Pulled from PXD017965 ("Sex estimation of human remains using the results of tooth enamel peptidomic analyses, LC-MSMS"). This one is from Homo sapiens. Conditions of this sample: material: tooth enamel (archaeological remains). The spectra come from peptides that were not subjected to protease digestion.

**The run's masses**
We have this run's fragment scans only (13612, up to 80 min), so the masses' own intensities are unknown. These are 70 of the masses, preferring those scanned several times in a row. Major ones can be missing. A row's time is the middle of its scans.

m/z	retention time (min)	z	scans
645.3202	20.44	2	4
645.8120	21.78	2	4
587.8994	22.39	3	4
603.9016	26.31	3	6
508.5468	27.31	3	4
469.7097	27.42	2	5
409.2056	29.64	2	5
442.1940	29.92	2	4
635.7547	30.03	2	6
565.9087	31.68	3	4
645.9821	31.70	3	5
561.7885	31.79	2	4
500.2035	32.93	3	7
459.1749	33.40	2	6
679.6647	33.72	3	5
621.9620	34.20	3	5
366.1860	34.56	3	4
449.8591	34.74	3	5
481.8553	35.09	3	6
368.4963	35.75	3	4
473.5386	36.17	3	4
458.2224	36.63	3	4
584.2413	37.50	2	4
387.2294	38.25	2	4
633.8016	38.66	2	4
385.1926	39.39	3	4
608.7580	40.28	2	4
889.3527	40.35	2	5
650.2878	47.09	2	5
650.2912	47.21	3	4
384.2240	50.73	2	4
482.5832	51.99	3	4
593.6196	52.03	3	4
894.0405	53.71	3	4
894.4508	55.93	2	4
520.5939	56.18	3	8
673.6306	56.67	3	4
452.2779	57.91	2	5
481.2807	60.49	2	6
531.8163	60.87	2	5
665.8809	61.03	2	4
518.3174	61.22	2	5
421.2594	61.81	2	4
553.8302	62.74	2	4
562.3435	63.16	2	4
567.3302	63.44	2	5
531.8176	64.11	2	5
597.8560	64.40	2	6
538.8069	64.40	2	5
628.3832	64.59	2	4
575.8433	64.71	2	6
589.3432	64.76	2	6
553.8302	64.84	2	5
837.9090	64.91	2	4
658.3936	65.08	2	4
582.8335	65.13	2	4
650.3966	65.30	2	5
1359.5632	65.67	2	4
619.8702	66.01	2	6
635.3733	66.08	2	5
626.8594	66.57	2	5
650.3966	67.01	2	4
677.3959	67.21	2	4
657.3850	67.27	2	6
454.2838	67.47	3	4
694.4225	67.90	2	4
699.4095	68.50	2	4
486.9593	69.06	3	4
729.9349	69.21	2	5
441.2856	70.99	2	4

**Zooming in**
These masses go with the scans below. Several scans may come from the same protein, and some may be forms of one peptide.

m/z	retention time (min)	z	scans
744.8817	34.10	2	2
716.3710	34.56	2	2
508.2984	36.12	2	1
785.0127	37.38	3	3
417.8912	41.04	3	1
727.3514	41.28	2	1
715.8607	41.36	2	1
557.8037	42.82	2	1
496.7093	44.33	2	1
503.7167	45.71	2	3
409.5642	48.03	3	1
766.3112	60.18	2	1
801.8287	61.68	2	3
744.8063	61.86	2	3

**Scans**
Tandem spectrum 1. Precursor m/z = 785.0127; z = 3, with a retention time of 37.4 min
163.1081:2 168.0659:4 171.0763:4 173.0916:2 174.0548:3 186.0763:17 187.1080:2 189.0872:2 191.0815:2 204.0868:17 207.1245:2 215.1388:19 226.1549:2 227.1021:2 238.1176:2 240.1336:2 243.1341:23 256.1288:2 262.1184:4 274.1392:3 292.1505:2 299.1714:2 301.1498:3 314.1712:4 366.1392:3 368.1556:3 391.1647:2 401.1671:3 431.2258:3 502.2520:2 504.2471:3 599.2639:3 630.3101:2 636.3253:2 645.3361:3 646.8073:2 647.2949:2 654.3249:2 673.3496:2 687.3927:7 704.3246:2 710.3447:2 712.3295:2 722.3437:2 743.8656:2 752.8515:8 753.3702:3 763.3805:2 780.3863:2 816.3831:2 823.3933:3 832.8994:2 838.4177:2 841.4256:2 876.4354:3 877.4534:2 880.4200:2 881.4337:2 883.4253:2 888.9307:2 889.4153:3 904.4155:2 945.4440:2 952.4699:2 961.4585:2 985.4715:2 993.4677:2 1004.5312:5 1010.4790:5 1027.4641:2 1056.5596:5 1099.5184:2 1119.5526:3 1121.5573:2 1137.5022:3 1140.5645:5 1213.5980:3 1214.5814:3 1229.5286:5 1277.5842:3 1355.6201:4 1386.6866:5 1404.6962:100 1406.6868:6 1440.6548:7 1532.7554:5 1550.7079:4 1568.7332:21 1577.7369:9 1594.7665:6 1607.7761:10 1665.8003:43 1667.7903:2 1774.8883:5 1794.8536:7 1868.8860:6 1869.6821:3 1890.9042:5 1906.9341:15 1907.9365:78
Candidates, best first: unidentified

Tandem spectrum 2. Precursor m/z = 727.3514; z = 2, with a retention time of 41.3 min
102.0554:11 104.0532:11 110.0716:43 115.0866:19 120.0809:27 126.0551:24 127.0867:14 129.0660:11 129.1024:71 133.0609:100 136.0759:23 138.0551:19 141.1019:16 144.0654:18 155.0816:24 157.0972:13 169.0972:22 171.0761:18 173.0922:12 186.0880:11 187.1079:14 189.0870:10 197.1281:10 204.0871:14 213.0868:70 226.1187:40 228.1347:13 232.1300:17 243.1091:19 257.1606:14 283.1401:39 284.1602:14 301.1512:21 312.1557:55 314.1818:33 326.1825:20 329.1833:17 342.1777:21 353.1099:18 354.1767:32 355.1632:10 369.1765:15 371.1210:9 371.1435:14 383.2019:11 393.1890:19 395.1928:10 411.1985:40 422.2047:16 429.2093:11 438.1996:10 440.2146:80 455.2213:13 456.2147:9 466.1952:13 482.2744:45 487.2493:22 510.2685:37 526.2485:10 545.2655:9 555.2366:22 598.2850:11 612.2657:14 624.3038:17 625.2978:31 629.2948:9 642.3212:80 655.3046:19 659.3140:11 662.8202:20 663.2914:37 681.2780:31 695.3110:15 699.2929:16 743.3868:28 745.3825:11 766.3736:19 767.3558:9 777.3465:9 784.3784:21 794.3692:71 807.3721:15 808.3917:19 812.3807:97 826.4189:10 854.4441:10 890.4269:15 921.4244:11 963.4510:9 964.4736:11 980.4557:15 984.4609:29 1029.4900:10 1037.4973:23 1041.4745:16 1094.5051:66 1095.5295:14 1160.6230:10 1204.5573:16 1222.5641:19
Candidates, best first:
- PDVQDGSLPAGGAGVN (confidence 99%)
Peak identities: 133.0609 is y1; 186.0880 is internal-AGG; 213.0868 is b2; 226.1187 is internal-PAG; 228.1347 is internal-AGV; 232.1300 is y2; 243.1091 is internal-GGAG; 283.1401 is internal-PAGG; 284.1602 is a3; 312.1557 is b3; 342.1777 is y4-18; 354.1767 is internal-PAGGA; 411.1985 is internal-PAGGAG; 422.2047 is b4-18; 440.2146 is b4; 545.2655 is y7; 555.2366 is b5; 612.2657 is b6; 625.2978 is y8-17; 642.3212 is y8; 681.2780 is b7-18; 699.2929 is b7; 784.3784 is a8; 794.3692 is b8-18; 812.3807 is b8; 963.4510 is b10-17; 980.4557 is b10; 1037.4973 is b11; 1094.5051 is b12; 1204.5573 is b14-18; 1222.5641 is b14

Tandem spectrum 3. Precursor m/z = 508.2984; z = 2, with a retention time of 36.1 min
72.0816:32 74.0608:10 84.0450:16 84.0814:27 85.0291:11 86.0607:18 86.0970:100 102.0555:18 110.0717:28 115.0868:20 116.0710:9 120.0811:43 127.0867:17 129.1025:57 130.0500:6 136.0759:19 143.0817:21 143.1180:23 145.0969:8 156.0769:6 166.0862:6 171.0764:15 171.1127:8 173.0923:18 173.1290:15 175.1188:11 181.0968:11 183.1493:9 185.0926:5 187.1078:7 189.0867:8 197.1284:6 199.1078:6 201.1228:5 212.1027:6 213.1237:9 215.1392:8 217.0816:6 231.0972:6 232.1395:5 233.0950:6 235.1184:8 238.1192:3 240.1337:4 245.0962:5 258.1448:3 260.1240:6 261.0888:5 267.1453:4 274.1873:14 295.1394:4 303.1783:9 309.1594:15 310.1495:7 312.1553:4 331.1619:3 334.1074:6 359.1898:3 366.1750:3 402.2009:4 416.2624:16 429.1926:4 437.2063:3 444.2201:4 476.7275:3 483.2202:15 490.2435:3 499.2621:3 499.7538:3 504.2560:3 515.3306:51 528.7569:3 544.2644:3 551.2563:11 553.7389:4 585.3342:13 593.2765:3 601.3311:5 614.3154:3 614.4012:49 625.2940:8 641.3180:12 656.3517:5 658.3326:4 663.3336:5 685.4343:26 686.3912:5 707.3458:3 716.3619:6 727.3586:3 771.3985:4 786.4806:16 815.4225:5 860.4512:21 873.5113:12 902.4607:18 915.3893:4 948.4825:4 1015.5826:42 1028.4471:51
Candidates, best first:
- AASTAVVIAGR (confidence 99%)
Peak identities: 72.0816 is imm. V; 74.0608 is imm. T; 86.0970 is imm. L/I; 115.0868 is a2; 143.0817 is b2; 175.1188 is y1; 212.1027 is b3-18; 232.1395 is y2; 260.1240 is internal-AST; 303.1783 is y3; 331.1619 is b4; 359.1898 is internal-STAV; 402.2009 is b5; 416.2624 is y4; 515.3306 is y5; 614.4012 is y6; 685.4343 is y7; 786.4806 is y8; 873.5113 is y9

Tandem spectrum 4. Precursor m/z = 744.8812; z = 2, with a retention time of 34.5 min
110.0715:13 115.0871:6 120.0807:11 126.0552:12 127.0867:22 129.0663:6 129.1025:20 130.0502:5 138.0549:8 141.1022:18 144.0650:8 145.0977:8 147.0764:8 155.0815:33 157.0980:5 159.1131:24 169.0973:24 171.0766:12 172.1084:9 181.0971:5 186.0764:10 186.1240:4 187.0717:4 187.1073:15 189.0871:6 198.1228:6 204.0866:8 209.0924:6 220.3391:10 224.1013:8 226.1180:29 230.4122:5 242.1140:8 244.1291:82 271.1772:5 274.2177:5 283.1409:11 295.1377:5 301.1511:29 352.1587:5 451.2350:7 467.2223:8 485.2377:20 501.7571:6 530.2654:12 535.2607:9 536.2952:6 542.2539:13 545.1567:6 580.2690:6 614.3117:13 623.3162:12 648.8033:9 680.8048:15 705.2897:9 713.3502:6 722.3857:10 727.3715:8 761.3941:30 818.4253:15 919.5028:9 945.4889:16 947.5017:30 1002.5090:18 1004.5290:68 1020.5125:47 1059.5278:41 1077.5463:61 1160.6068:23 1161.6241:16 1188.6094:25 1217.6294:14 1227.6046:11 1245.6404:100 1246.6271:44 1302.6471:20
Candidates, best first:
- SVGPAGPRGPAGPSGPAG (confidence 99%)
Peak identities: 127.0867 is internal-GP-28; 129.0663 is y2-18; 129.1025 is internal-VG-28; 147.0764 is y2; 155.0815 is internal-GP; 157.0980 is internal-VG; 159.1131 is a2; 169.0973 is b2-18; 187.1073 is b2; 224.1013 is internal-GPS-18; 226.1180 is b3-18; 242.1140 is internal-GPS; 244.1291 is b3; 283.1409 is y4-18; 301.1511 is y4; 451.2350 is b6-18; 467.2223 is y6-18; 485.2377 is y6; 501.7571 is y12-18^2; 530.2654 is y13-18^2; 536.2952 is internal-PAGPRG; 542.2539 is y7; 614.3117 is b15-18^2; 623.3162 is b15^2; 722.3857 is b8; 761.3941 is b9-18; 919.5028 is a11; 947.5017 is b11; 1002.5090 is y12-18; 1004.5290 is b12; 1020.5125 is y12; 1059.5278 is y13-18; 1077.5463 is y13; 1160.6068 is a14; 1188.6094 is b14; 1217.6294 is a15; 1227.6046 is b15-18; 1245.6404 is b15; 1302.6471 is y16

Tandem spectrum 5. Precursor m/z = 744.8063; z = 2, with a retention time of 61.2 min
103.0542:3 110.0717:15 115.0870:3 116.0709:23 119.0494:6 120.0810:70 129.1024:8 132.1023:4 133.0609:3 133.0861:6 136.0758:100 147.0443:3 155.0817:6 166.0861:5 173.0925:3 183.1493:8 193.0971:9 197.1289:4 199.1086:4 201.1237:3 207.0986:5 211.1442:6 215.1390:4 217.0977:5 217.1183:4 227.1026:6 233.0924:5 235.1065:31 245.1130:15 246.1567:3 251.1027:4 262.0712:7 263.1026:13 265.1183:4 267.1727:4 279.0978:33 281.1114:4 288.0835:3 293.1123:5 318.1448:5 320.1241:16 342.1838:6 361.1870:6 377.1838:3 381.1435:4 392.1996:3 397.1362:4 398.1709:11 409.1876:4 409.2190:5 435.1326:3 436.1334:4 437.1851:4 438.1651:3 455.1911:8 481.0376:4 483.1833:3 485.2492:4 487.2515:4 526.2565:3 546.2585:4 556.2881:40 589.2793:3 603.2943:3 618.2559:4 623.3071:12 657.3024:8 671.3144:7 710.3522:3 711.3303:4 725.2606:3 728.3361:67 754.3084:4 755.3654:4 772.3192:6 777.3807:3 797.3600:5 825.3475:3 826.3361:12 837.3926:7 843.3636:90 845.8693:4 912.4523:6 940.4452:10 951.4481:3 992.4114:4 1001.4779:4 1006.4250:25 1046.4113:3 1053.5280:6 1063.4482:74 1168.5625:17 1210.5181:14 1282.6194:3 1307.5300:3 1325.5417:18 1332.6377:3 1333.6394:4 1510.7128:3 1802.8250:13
Candidates, best first:
- YDFGYDGDFYRA (confidence 99%)
Peak identities: 120.0810 is imm. F; 136.0758 is imm. Y; 235.1065 is internal-DF-28; 246.1567 is y2; 251.1027 is a2; 263.1026 is internal-DF; 279.0978 is b2; 288.0835 is internal-DGD; 320.1241 is internal-DFG; 398.1709 is a3; 409.2190 is y3; 455.1911 is a4; 483.1833 is b4; 556.2881 is y4; 671.3144 is y5; 728.3361 is y6; 825.3475 is y7-18; 826.3361 is y7-17; 843.3636 is y7; 1006.4250 is y8; 1063.4482 is y9; 1210.5181 is y10; 1307.5300 is y11-18; 1325.5417 is y11

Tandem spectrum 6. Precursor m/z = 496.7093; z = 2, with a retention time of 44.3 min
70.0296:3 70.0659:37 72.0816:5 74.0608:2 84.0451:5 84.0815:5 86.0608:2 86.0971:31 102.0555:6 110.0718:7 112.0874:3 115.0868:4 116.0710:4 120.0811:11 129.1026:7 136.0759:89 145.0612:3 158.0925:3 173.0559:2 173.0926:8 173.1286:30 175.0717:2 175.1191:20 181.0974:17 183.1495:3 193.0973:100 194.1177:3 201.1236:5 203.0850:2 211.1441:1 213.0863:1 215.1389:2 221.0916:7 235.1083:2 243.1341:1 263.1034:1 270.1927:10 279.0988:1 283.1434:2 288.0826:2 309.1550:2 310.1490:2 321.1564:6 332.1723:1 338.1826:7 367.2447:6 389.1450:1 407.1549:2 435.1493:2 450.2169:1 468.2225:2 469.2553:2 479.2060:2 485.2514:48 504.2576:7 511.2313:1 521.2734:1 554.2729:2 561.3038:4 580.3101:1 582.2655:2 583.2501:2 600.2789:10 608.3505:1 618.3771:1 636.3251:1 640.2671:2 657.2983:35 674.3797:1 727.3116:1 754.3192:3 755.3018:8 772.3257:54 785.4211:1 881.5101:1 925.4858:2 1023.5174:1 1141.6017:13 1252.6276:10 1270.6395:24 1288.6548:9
Candidates, best first:
- GYDGDFYR (confidence 98%)
Peak identities: 112.0874 is imm. R-17; 120.0811 is imm. F; 136.0759 is imm. Y; 145.0612 is internal-DG-28; 158.0925 is y1-17; 173.0559 is internal-DG; 175.1191 is y1; 193.0973 is a2; 221.0916 is b2; 235.1083 is internal-DF-28; 263.1034 is internal-DF; 279.0988 is internal-YD; 288.0826 is internal-DGD; 321.1564 is y2-17; 338.1826 is y2; 435.1493 is internal-DGDF; 468.2225 is y3-17; 485.2514 is y3; 582.2655 is y4-18; 583.2501 is y4-17; 600.2789 is y4; 640.2671 is y5-17; 657.2983 is y5; 754.3192 is y6-18; 755.3018 is y6-17; 772.3257 is y6

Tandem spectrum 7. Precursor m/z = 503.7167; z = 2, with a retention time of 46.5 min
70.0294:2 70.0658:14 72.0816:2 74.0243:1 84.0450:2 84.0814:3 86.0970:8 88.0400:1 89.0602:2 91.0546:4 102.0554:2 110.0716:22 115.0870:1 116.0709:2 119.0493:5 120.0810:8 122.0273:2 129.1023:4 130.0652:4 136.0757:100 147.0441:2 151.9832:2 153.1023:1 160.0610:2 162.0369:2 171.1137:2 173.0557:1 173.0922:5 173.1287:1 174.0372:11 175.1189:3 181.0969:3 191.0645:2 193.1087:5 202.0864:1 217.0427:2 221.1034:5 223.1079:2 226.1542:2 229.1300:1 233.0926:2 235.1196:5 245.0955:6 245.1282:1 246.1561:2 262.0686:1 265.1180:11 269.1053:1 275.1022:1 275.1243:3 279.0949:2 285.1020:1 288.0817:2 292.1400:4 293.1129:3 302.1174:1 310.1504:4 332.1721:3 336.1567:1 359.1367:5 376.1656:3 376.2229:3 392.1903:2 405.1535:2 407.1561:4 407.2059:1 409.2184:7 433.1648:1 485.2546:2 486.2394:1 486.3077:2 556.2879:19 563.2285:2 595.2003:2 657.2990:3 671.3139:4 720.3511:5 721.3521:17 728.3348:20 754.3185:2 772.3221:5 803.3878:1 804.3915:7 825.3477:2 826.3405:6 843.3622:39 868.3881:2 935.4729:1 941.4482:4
Against scan 5, the neutral mass is about 482.18 Da lighter. Shared peaks include that scan's b2, y2, y3, y4, y5, y6 and y7.
Candidates, best first:
- YDGDFYRA (confidence 99%)
Peak identities: 88.0400 is imm. D; 120.0810 is imm. F; 136.0757 is imm. Y; 173.0557 is internal-DG; 229.1300 is y2-17; 246.1561 is y2; 279.0949 is b2; 288.0817 is internal-DGD; 336.1567 is y5^2; 392.1903 is y3-17; 409.2184 is y3; 556.2879 is y4; 671.3139 is y5; 728.3348 is y6; 825.3477 is y7-18; 826.3405 is y7-17; 843.3622 is y7

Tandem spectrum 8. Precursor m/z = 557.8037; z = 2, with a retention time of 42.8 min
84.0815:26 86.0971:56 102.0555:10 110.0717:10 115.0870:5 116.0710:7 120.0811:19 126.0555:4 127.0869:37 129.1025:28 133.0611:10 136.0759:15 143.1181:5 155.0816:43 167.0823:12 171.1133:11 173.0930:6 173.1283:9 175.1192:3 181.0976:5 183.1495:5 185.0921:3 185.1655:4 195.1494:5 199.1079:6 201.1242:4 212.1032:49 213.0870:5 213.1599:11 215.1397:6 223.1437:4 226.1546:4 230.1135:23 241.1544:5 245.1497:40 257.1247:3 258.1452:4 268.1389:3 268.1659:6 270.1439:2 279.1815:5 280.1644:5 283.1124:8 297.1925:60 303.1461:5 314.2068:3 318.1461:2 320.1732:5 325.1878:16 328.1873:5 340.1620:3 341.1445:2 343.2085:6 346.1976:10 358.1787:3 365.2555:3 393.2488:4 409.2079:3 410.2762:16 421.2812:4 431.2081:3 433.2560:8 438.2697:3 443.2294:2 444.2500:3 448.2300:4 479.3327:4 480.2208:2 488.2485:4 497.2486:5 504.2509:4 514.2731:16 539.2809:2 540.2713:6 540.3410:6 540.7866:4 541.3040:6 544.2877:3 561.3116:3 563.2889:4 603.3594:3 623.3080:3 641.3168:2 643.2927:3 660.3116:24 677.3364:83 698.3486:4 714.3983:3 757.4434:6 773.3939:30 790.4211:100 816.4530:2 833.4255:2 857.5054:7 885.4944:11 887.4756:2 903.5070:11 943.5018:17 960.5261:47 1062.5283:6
Candidates, best first:
- GPGLIYRQPN (confidence 99%)
Peak identities: 86.0971 is imm. L/I; 127.0869 is a2; 133.0611 is y1; 136.0759 is imm. Y; 143.1181 is internal-GL-28; 155.0816 is b2; 171.1133 is internal-GL; 212.1032 is b3; 213.0870 is y2-17; 230.1135 is y2; 268.1659 is internal-PGL; 297.1925 is a4; 320.1732 is internal-YR; 325.1878 is b4; 340.1620 is y3-18; 341.1445 is y3-17; 410.2762 is a5; 433.2560 is internal-IYR; 438.2697 is b5; 448.2300 is internal-YRQ; 497.2486 is y4-17; 514.2731 is y4; 561.3116 is internal-IYRQ; 660.3116 is y5-17; 677.3364 is y5; 757.4434 is b7; 773.3939 is y6-17; 790.4211 is y6; 857.5054 is a8; 885.4944 is b8; 903.5070 is y7; 943.5018 is y8-17; 960.5261 is y8

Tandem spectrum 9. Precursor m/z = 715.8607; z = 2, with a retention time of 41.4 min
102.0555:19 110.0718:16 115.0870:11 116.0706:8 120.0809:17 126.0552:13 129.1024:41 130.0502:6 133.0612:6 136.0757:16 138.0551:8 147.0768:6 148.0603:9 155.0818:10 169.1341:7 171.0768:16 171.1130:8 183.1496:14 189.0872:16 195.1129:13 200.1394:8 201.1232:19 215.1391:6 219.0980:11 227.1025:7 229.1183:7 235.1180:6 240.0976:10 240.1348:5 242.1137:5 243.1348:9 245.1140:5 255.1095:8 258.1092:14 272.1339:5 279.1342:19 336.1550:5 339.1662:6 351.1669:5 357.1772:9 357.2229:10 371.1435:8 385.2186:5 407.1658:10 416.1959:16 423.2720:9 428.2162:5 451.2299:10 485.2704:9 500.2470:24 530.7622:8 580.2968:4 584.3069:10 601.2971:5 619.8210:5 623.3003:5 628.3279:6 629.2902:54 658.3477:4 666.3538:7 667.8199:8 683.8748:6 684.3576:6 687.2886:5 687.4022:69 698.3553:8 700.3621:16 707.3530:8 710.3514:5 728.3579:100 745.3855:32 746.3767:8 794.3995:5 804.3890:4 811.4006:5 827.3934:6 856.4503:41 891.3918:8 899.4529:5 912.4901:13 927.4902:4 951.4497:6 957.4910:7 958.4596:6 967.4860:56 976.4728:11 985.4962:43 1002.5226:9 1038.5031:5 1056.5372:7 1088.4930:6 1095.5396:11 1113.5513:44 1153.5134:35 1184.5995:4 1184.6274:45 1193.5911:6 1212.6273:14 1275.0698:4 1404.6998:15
Candidates, best first:
- DRLDEVKEQVAE (confidence 99%)
Peak identities: 102.0555 is imm. E; 130.0502 is y1-18; 148.0603 is y1; 219.0980 is y2; 255.1095 is b2-17; 272.1339 is b2; 339.1662 is internal-EQV-18; 357.1772 is internal-EQV; 357.2229 is a3; 385.2186 is b3; 428.2162 is y4-18; 485.2704 is internal-VKEQ; 500.2470 is b4; 580.2968 is y10^2; 601.2971 is a5; 629.2902 is b5; 658.3477 is y11^2; 700.3621 is a6; 707.3530 is precursor-17^2; 710.3514 is b6-18; 728.3579 is b6; 856.4503 is b7; 967.4860 is b8-18; 985.4962 is b8; 1095.5396 is b9-18; 1113.5513 is b9; 1184.6274 is a10; 1212.6273 is b10

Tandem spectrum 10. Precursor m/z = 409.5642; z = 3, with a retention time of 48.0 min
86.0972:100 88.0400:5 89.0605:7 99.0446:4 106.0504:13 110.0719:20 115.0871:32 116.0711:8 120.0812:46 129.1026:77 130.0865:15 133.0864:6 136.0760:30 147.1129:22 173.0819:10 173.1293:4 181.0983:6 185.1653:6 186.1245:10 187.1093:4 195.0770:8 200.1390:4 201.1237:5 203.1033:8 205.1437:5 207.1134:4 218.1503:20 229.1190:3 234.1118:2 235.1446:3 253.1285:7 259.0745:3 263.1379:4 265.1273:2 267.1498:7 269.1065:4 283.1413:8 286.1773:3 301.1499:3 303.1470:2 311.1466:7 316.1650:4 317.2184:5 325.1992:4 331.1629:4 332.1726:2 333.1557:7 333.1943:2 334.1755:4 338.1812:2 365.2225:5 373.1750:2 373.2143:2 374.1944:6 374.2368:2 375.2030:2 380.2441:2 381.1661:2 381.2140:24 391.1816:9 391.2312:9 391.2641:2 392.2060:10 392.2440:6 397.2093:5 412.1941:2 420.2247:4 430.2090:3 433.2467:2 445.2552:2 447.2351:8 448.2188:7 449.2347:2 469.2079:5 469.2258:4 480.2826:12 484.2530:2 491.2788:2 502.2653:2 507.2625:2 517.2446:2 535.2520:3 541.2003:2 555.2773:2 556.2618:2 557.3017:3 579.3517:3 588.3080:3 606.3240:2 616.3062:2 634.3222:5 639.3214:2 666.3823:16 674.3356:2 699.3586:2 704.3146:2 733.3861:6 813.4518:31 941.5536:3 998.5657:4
Candidates, best first:
- LDGKFSVVYAK (confidence 99%)
Peak identities: 86.0972 is imm. L/I; 88.0400 is imm. D; 120.0812 is imm. F; 129.1026 is y1-18; 130.0865 is y1-17; 136.0760 is imm. Y; 147.1129 is y1; 186.1245 is internal-GK; 187.1093 is internal-SV; 200.1390 is y2-18; 201.1237 is a2; 218.1503 is y2; 229.1190 is b2; 235.1446 is internal-VY-28; 263.1379 is internal-VY; 286.1773 is internal-SVV; 301.1499 is internal-DGK; 316.1650 is internal-FSV-18; 333.1943 is internal-GKF; 334.1755 is internal-FSV; 381.2140 is y3; 397.2093 is b4-17; 420.2247 is internal-GKFS; 433.2467 is internal-FSVV; 448.2188 is internal-DGKF; 480.2826 is y4; 491.2788 is y9-17^2; 557.3017 is y10^2; 579.3517 is y5; 666.3823 is y6; 813.4518 is y7; 941.5536 is y8; 998.5657 is y9

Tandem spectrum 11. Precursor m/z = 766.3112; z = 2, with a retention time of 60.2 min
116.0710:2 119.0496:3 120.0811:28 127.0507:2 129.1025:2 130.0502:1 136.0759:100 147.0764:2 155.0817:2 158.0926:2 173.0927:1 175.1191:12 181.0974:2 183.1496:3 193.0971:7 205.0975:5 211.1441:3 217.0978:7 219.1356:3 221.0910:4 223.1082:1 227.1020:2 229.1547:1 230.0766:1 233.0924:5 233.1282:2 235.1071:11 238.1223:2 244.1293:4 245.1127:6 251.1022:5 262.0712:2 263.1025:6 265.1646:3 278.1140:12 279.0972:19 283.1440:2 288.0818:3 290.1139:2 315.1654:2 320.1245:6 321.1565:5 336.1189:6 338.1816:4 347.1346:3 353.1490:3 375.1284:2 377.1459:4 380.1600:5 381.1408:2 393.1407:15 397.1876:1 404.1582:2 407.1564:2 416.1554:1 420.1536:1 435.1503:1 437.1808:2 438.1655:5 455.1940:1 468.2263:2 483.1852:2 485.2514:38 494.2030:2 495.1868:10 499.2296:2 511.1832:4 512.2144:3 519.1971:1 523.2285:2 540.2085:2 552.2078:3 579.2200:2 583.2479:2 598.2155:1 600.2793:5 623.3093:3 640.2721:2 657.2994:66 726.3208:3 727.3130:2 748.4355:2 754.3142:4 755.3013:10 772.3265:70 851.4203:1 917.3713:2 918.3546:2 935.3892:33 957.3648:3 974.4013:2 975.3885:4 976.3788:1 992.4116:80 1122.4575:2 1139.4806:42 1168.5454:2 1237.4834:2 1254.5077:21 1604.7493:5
Relative to scan 6, this peptide measures about 539.20 Da heavier. Shared peaks include scan 6's y1, y2, y3, y4, y5 and y6.
Candidates, best first:
- GGYDFGYDGDFYR (confidence 99%)
Peak identities: 120.0811 is imm. F; 136.0759 is imm. Y; 158.0926 is y1-17; 175.1191 is y1; 193.0971 is internal-GY-28; 205.0975 is internal-FG; 221.0910 is internal-GY; 235.1071 is internal-DF-28; 251.1022 is internal-YD-28; 263.1025 is internal-DF; 278.1140 is b3; 279.0972 is internal-YD; 288.0818 is internal-DGD; 320.1245 is internal-DFG; 321.1565 is y2-17; 336.1189 is internal-GYD; 338.1816 is y2; 375.1284 is b4-18; 393.1407 is b4; 435.1503 is internal-DGDF; 468.2263 is y3-17; 483.1852 is internal-GYDF; 485.2514 is y3; 512.2144 is a5; 540.2085 is b5; 579.2200 is b6-18; 583.2479 is y4-17; 600.2793 is y4; 640.2721 is y5-17; 657.2994 is y5; 754.3142 is y6-18; 755.3013 is y6-17; 772.3265 is y6; 917.3713 is y7-18; 935.3892 is y7; 974.4013 is y8-18; 975.3885 is y8-17; 992.4116 is y8; 1122.4575 is y9-17; 1139.4806 is y9; 1237.4834 is y10-17; 1254.5077 is y10

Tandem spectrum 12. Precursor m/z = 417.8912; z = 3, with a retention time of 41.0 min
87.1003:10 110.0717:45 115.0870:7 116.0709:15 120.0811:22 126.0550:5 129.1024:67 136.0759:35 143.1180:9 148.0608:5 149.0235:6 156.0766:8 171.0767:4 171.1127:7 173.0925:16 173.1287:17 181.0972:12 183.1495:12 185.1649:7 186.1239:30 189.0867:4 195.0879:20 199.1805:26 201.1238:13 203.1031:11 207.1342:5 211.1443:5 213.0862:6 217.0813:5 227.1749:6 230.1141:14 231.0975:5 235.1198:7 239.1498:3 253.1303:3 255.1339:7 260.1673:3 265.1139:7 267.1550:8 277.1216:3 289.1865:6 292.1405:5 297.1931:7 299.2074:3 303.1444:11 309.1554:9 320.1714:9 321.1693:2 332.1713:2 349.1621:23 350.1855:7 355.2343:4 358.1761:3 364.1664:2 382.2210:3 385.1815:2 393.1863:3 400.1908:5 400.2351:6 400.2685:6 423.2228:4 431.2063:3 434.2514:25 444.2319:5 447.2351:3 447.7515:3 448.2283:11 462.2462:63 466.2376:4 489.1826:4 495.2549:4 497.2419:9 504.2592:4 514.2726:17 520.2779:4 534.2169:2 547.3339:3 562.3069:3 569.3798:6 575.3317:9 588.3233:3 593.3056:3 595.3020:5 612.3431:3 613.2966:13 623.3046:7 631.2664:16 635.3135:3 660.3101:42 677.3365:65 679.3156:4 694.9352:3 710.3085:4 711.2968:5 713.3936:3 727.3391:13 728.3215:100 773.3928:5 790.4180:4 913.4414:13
Against scan 8, this peptide measures about 137.06 Da heavier. The peaks in common include that scan's y2, y4, y5 and y6. Moved by the same mass: scan 8's b2 to 292.1405 (b3 here), b3 to 349.1621 (b4 here), b4 to 462.2462 (b5 here), b5 to 575.3317 (b6 here).
Candidates, best first:
- HGPGLIYRQPN (confidence 99%)
Peak identities: 110.0717 is imm. H; 136.0759 is imm. Y; 195.0879 is b2; 213.0862 is y2-17; 230.1141 is y2; 292.1405 is b3; 321.1693 is a4; 349.1621 is b4; 358.1761 is y3; 382.2210 is internal-RQP; 434.2514 is a5; 444.2319 is b5-18; 447.7515 is b8^2; 448.2283 is internal-YRQ; 462.2462 is b5; 497.2419 is y4-17; 514.2726 is y4; 547.3339 is a6; 575.3317 is b6; 660.3101 is y5-17; 677.3365 is y5; 773.3928 is y6-17; 790.4180 is y6

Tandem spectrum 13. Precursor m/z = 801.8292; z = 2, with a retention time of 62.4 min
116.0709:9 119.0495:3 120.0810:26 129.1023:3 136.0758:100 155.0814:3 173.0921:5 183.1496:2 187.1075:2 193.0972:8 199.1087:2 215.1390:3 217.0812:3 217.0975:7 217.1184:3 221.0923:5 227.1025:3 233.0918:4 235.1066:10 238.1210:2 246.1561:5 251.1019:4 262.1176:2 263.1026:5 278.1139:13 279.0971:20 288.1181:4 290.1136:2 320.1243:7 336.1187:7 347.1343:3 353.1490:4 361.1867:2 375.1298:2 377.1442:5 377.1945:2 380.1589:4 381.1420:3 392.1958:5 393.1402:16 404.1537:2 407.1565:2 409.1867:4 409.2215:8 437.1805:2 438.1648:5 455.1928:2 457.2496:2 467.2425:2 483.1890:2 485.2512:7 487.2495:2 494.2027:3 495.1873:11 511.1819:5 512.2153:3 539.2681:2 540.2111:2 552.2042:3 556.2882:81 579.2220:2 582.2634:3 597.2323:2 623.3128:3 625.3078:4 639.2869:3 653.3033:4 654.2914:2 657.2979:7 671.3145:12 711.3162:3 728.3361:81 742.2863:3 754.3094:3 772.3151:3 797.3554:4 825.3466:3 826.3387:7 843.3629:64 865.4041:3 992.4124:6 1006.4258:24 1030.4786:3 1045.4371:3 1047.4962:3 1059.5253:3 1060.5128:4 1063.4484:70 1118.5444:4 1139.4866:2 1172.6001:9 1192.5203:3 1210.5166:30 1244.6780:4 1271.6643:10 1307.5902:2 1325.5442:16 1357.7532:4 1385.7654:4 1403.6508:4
Relative to scan 11, the neutral mass is about 71.04 Da heavier. The peaks in common include scan 11's b3, b4 and b5. Moved by the same mass: that scan's y1 to 246.1561 (y2 here), y2 to 409.2215 (y3 here), y3 to 556.2882 (y4 here), y4 to 671.3145 (y5 here), y5 to 728.3361 (y6 here).
Candidates, best first:
- GGYDFGYDGDFYRA (confidence 99%)
Peak identities: 120.0810 is imm. F; 136.0758 is imm. Y; 193.0972 is internal-GY-28; 221.0923 is internal-GY; 235.1066 is internal-DF-28; 246.1561 is y2; 251.1019 is internal-YD-28; 263.1026 is internal-DF; 278.1139 is b3; 279.0971 is internal-YD; 320.1243 is internal-DFG; 336.1187 is internal-GYD; 375.1298 is b4-18; 392.1958 is y3-17; 393.1402 is b4; 409.2215 is y3; 467.2425 is internal-FYR; 483.1890 is internal-GYDF; 512.2153 is a5; 540.2111 is b5; 556.2882 is y4; 579.2220 is b6-18; 582.2634 is internal-DFYR; 597.2323 is b6; 653.3033 is y5-18; 654.2914 is y5-17; 671.3145 is y5; 711.3162 is y6-17; 728.3361 is y6; 742.2863 is b7-18; 825.3466 is y7-18; 826.3387 is y7-17; 843.3629 is y7; 1006.4258 is y8; 1045.4371 is y9-18; 1063.4484 is y9; 1210.5166 is y10; 1325.5442 is y11

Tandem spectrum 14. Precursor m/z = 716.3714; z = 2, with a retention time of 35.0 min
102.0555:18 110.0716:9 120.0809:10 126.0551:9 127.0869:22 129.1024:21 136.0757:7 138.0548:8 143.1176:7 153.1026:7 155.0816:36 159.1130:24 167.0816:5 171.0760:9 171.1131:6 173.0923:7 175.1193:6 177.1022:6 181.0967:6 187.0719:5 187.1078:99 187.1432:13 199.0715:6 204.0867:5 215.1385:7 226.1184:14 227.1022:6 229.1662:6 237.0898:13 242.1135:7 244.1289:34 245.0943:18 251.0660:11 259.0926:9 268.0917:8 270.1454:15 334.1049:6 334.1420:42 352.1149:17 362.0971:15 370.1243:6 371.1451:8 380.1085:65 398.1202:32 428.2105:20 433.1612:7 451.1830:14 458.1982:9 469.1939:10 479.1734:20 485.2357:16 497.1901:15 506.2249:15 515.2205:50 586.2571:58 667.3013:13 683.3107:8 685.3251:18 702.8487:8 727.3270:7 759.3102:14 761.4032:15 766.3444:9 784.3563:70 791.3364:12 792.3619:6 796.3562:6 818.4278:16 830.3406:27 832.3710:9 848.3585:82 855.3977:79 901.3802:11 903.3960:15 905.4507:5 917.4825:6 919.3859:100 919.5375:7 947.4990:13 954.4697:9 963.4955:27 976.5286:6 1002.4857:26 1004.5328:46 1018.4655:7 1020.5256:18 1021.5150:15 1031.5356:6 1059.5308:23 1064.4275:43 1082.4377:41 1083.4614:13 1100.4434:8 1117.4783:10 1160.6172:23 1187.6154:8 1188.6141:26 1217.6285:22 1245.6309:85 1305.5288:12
Against scan 4, the neutral mass is about 57.02 Da lighter. Recurring here: scan 4's b2, b3, b11, b12, b14 and b15. Moved by the same mass: that scan's y6 to 428.2105 (y5 here), y7 to 485.2357 (y6 here), y12 to 963.4955 (y11 here), y13 to 1020.5256 (y12 here).
Candidates, best first:
- SVGPAGPRGPAGPSGPA (confidence 99%)
Peak identities: 159.1130 is a2; 187.1078 is b2; 226.1184 is b3-18; 242.1135 is internal-GPS; 244.1289 is b3; 428.2105 is y5; 485.2357 is y6; 761.4032 is b9-18; 947.4990 is b11; 963.4955 is y11; 976.5286 is a12; 1004.5328 is b12; 1020.5256 is y12; 1160.6172 is a14; 1188.6141 is b14; 1245.6309 is b15

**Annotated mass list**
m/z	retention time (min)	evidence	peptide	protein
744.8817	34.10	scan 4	SVGPAGPRGPAGPSGPAG	COL1A2
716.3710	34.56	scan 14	SVGPAGPRGPAGPSGPA	COL1A2
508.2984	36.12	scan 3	AASTAVVIAGR	SERPINC1
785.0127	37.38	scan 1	unlabelled	-
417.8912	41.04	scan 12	HGPGLIYRQPN	AHSG
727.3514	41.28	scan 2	PDVQDGSLPAGGAGVN	AMTN
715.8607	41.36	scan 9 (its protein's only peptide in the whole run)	DRLDEVKEQVAE	APOE (rests on one peptide)
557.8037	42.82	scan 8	GPGLIYRQPN	AHSG
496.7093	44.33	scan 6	GYDGDFYR	COL1A2
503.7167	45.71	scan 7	YDGDFYRA	COL1A2
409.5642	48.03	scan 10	LDGKFSVVYAK	AHSG
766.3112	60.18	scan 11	GGYDFGYDGDFYR	COL1A2
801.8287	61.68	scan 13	GGYDFGYDGDFYRA	COL1A2
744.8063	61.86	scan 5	YDFGYDGDFYRA	COL1A2

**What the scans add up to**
- Scans 4, 5, 6, 7, 11, 13 and 14: 7 peptides of Collagen alpha-2(I) chain (COL1A2, P08123). These scans cover residues 1046-1063 and 1106-1119 of its 1366 residues.
- Scans 8, 10 and 12: 3 peptides of Alpha-2-HS-glycoprotein (AHSG, P02765). These scans cover residues 21-31 and 121-131 of its 367 residues.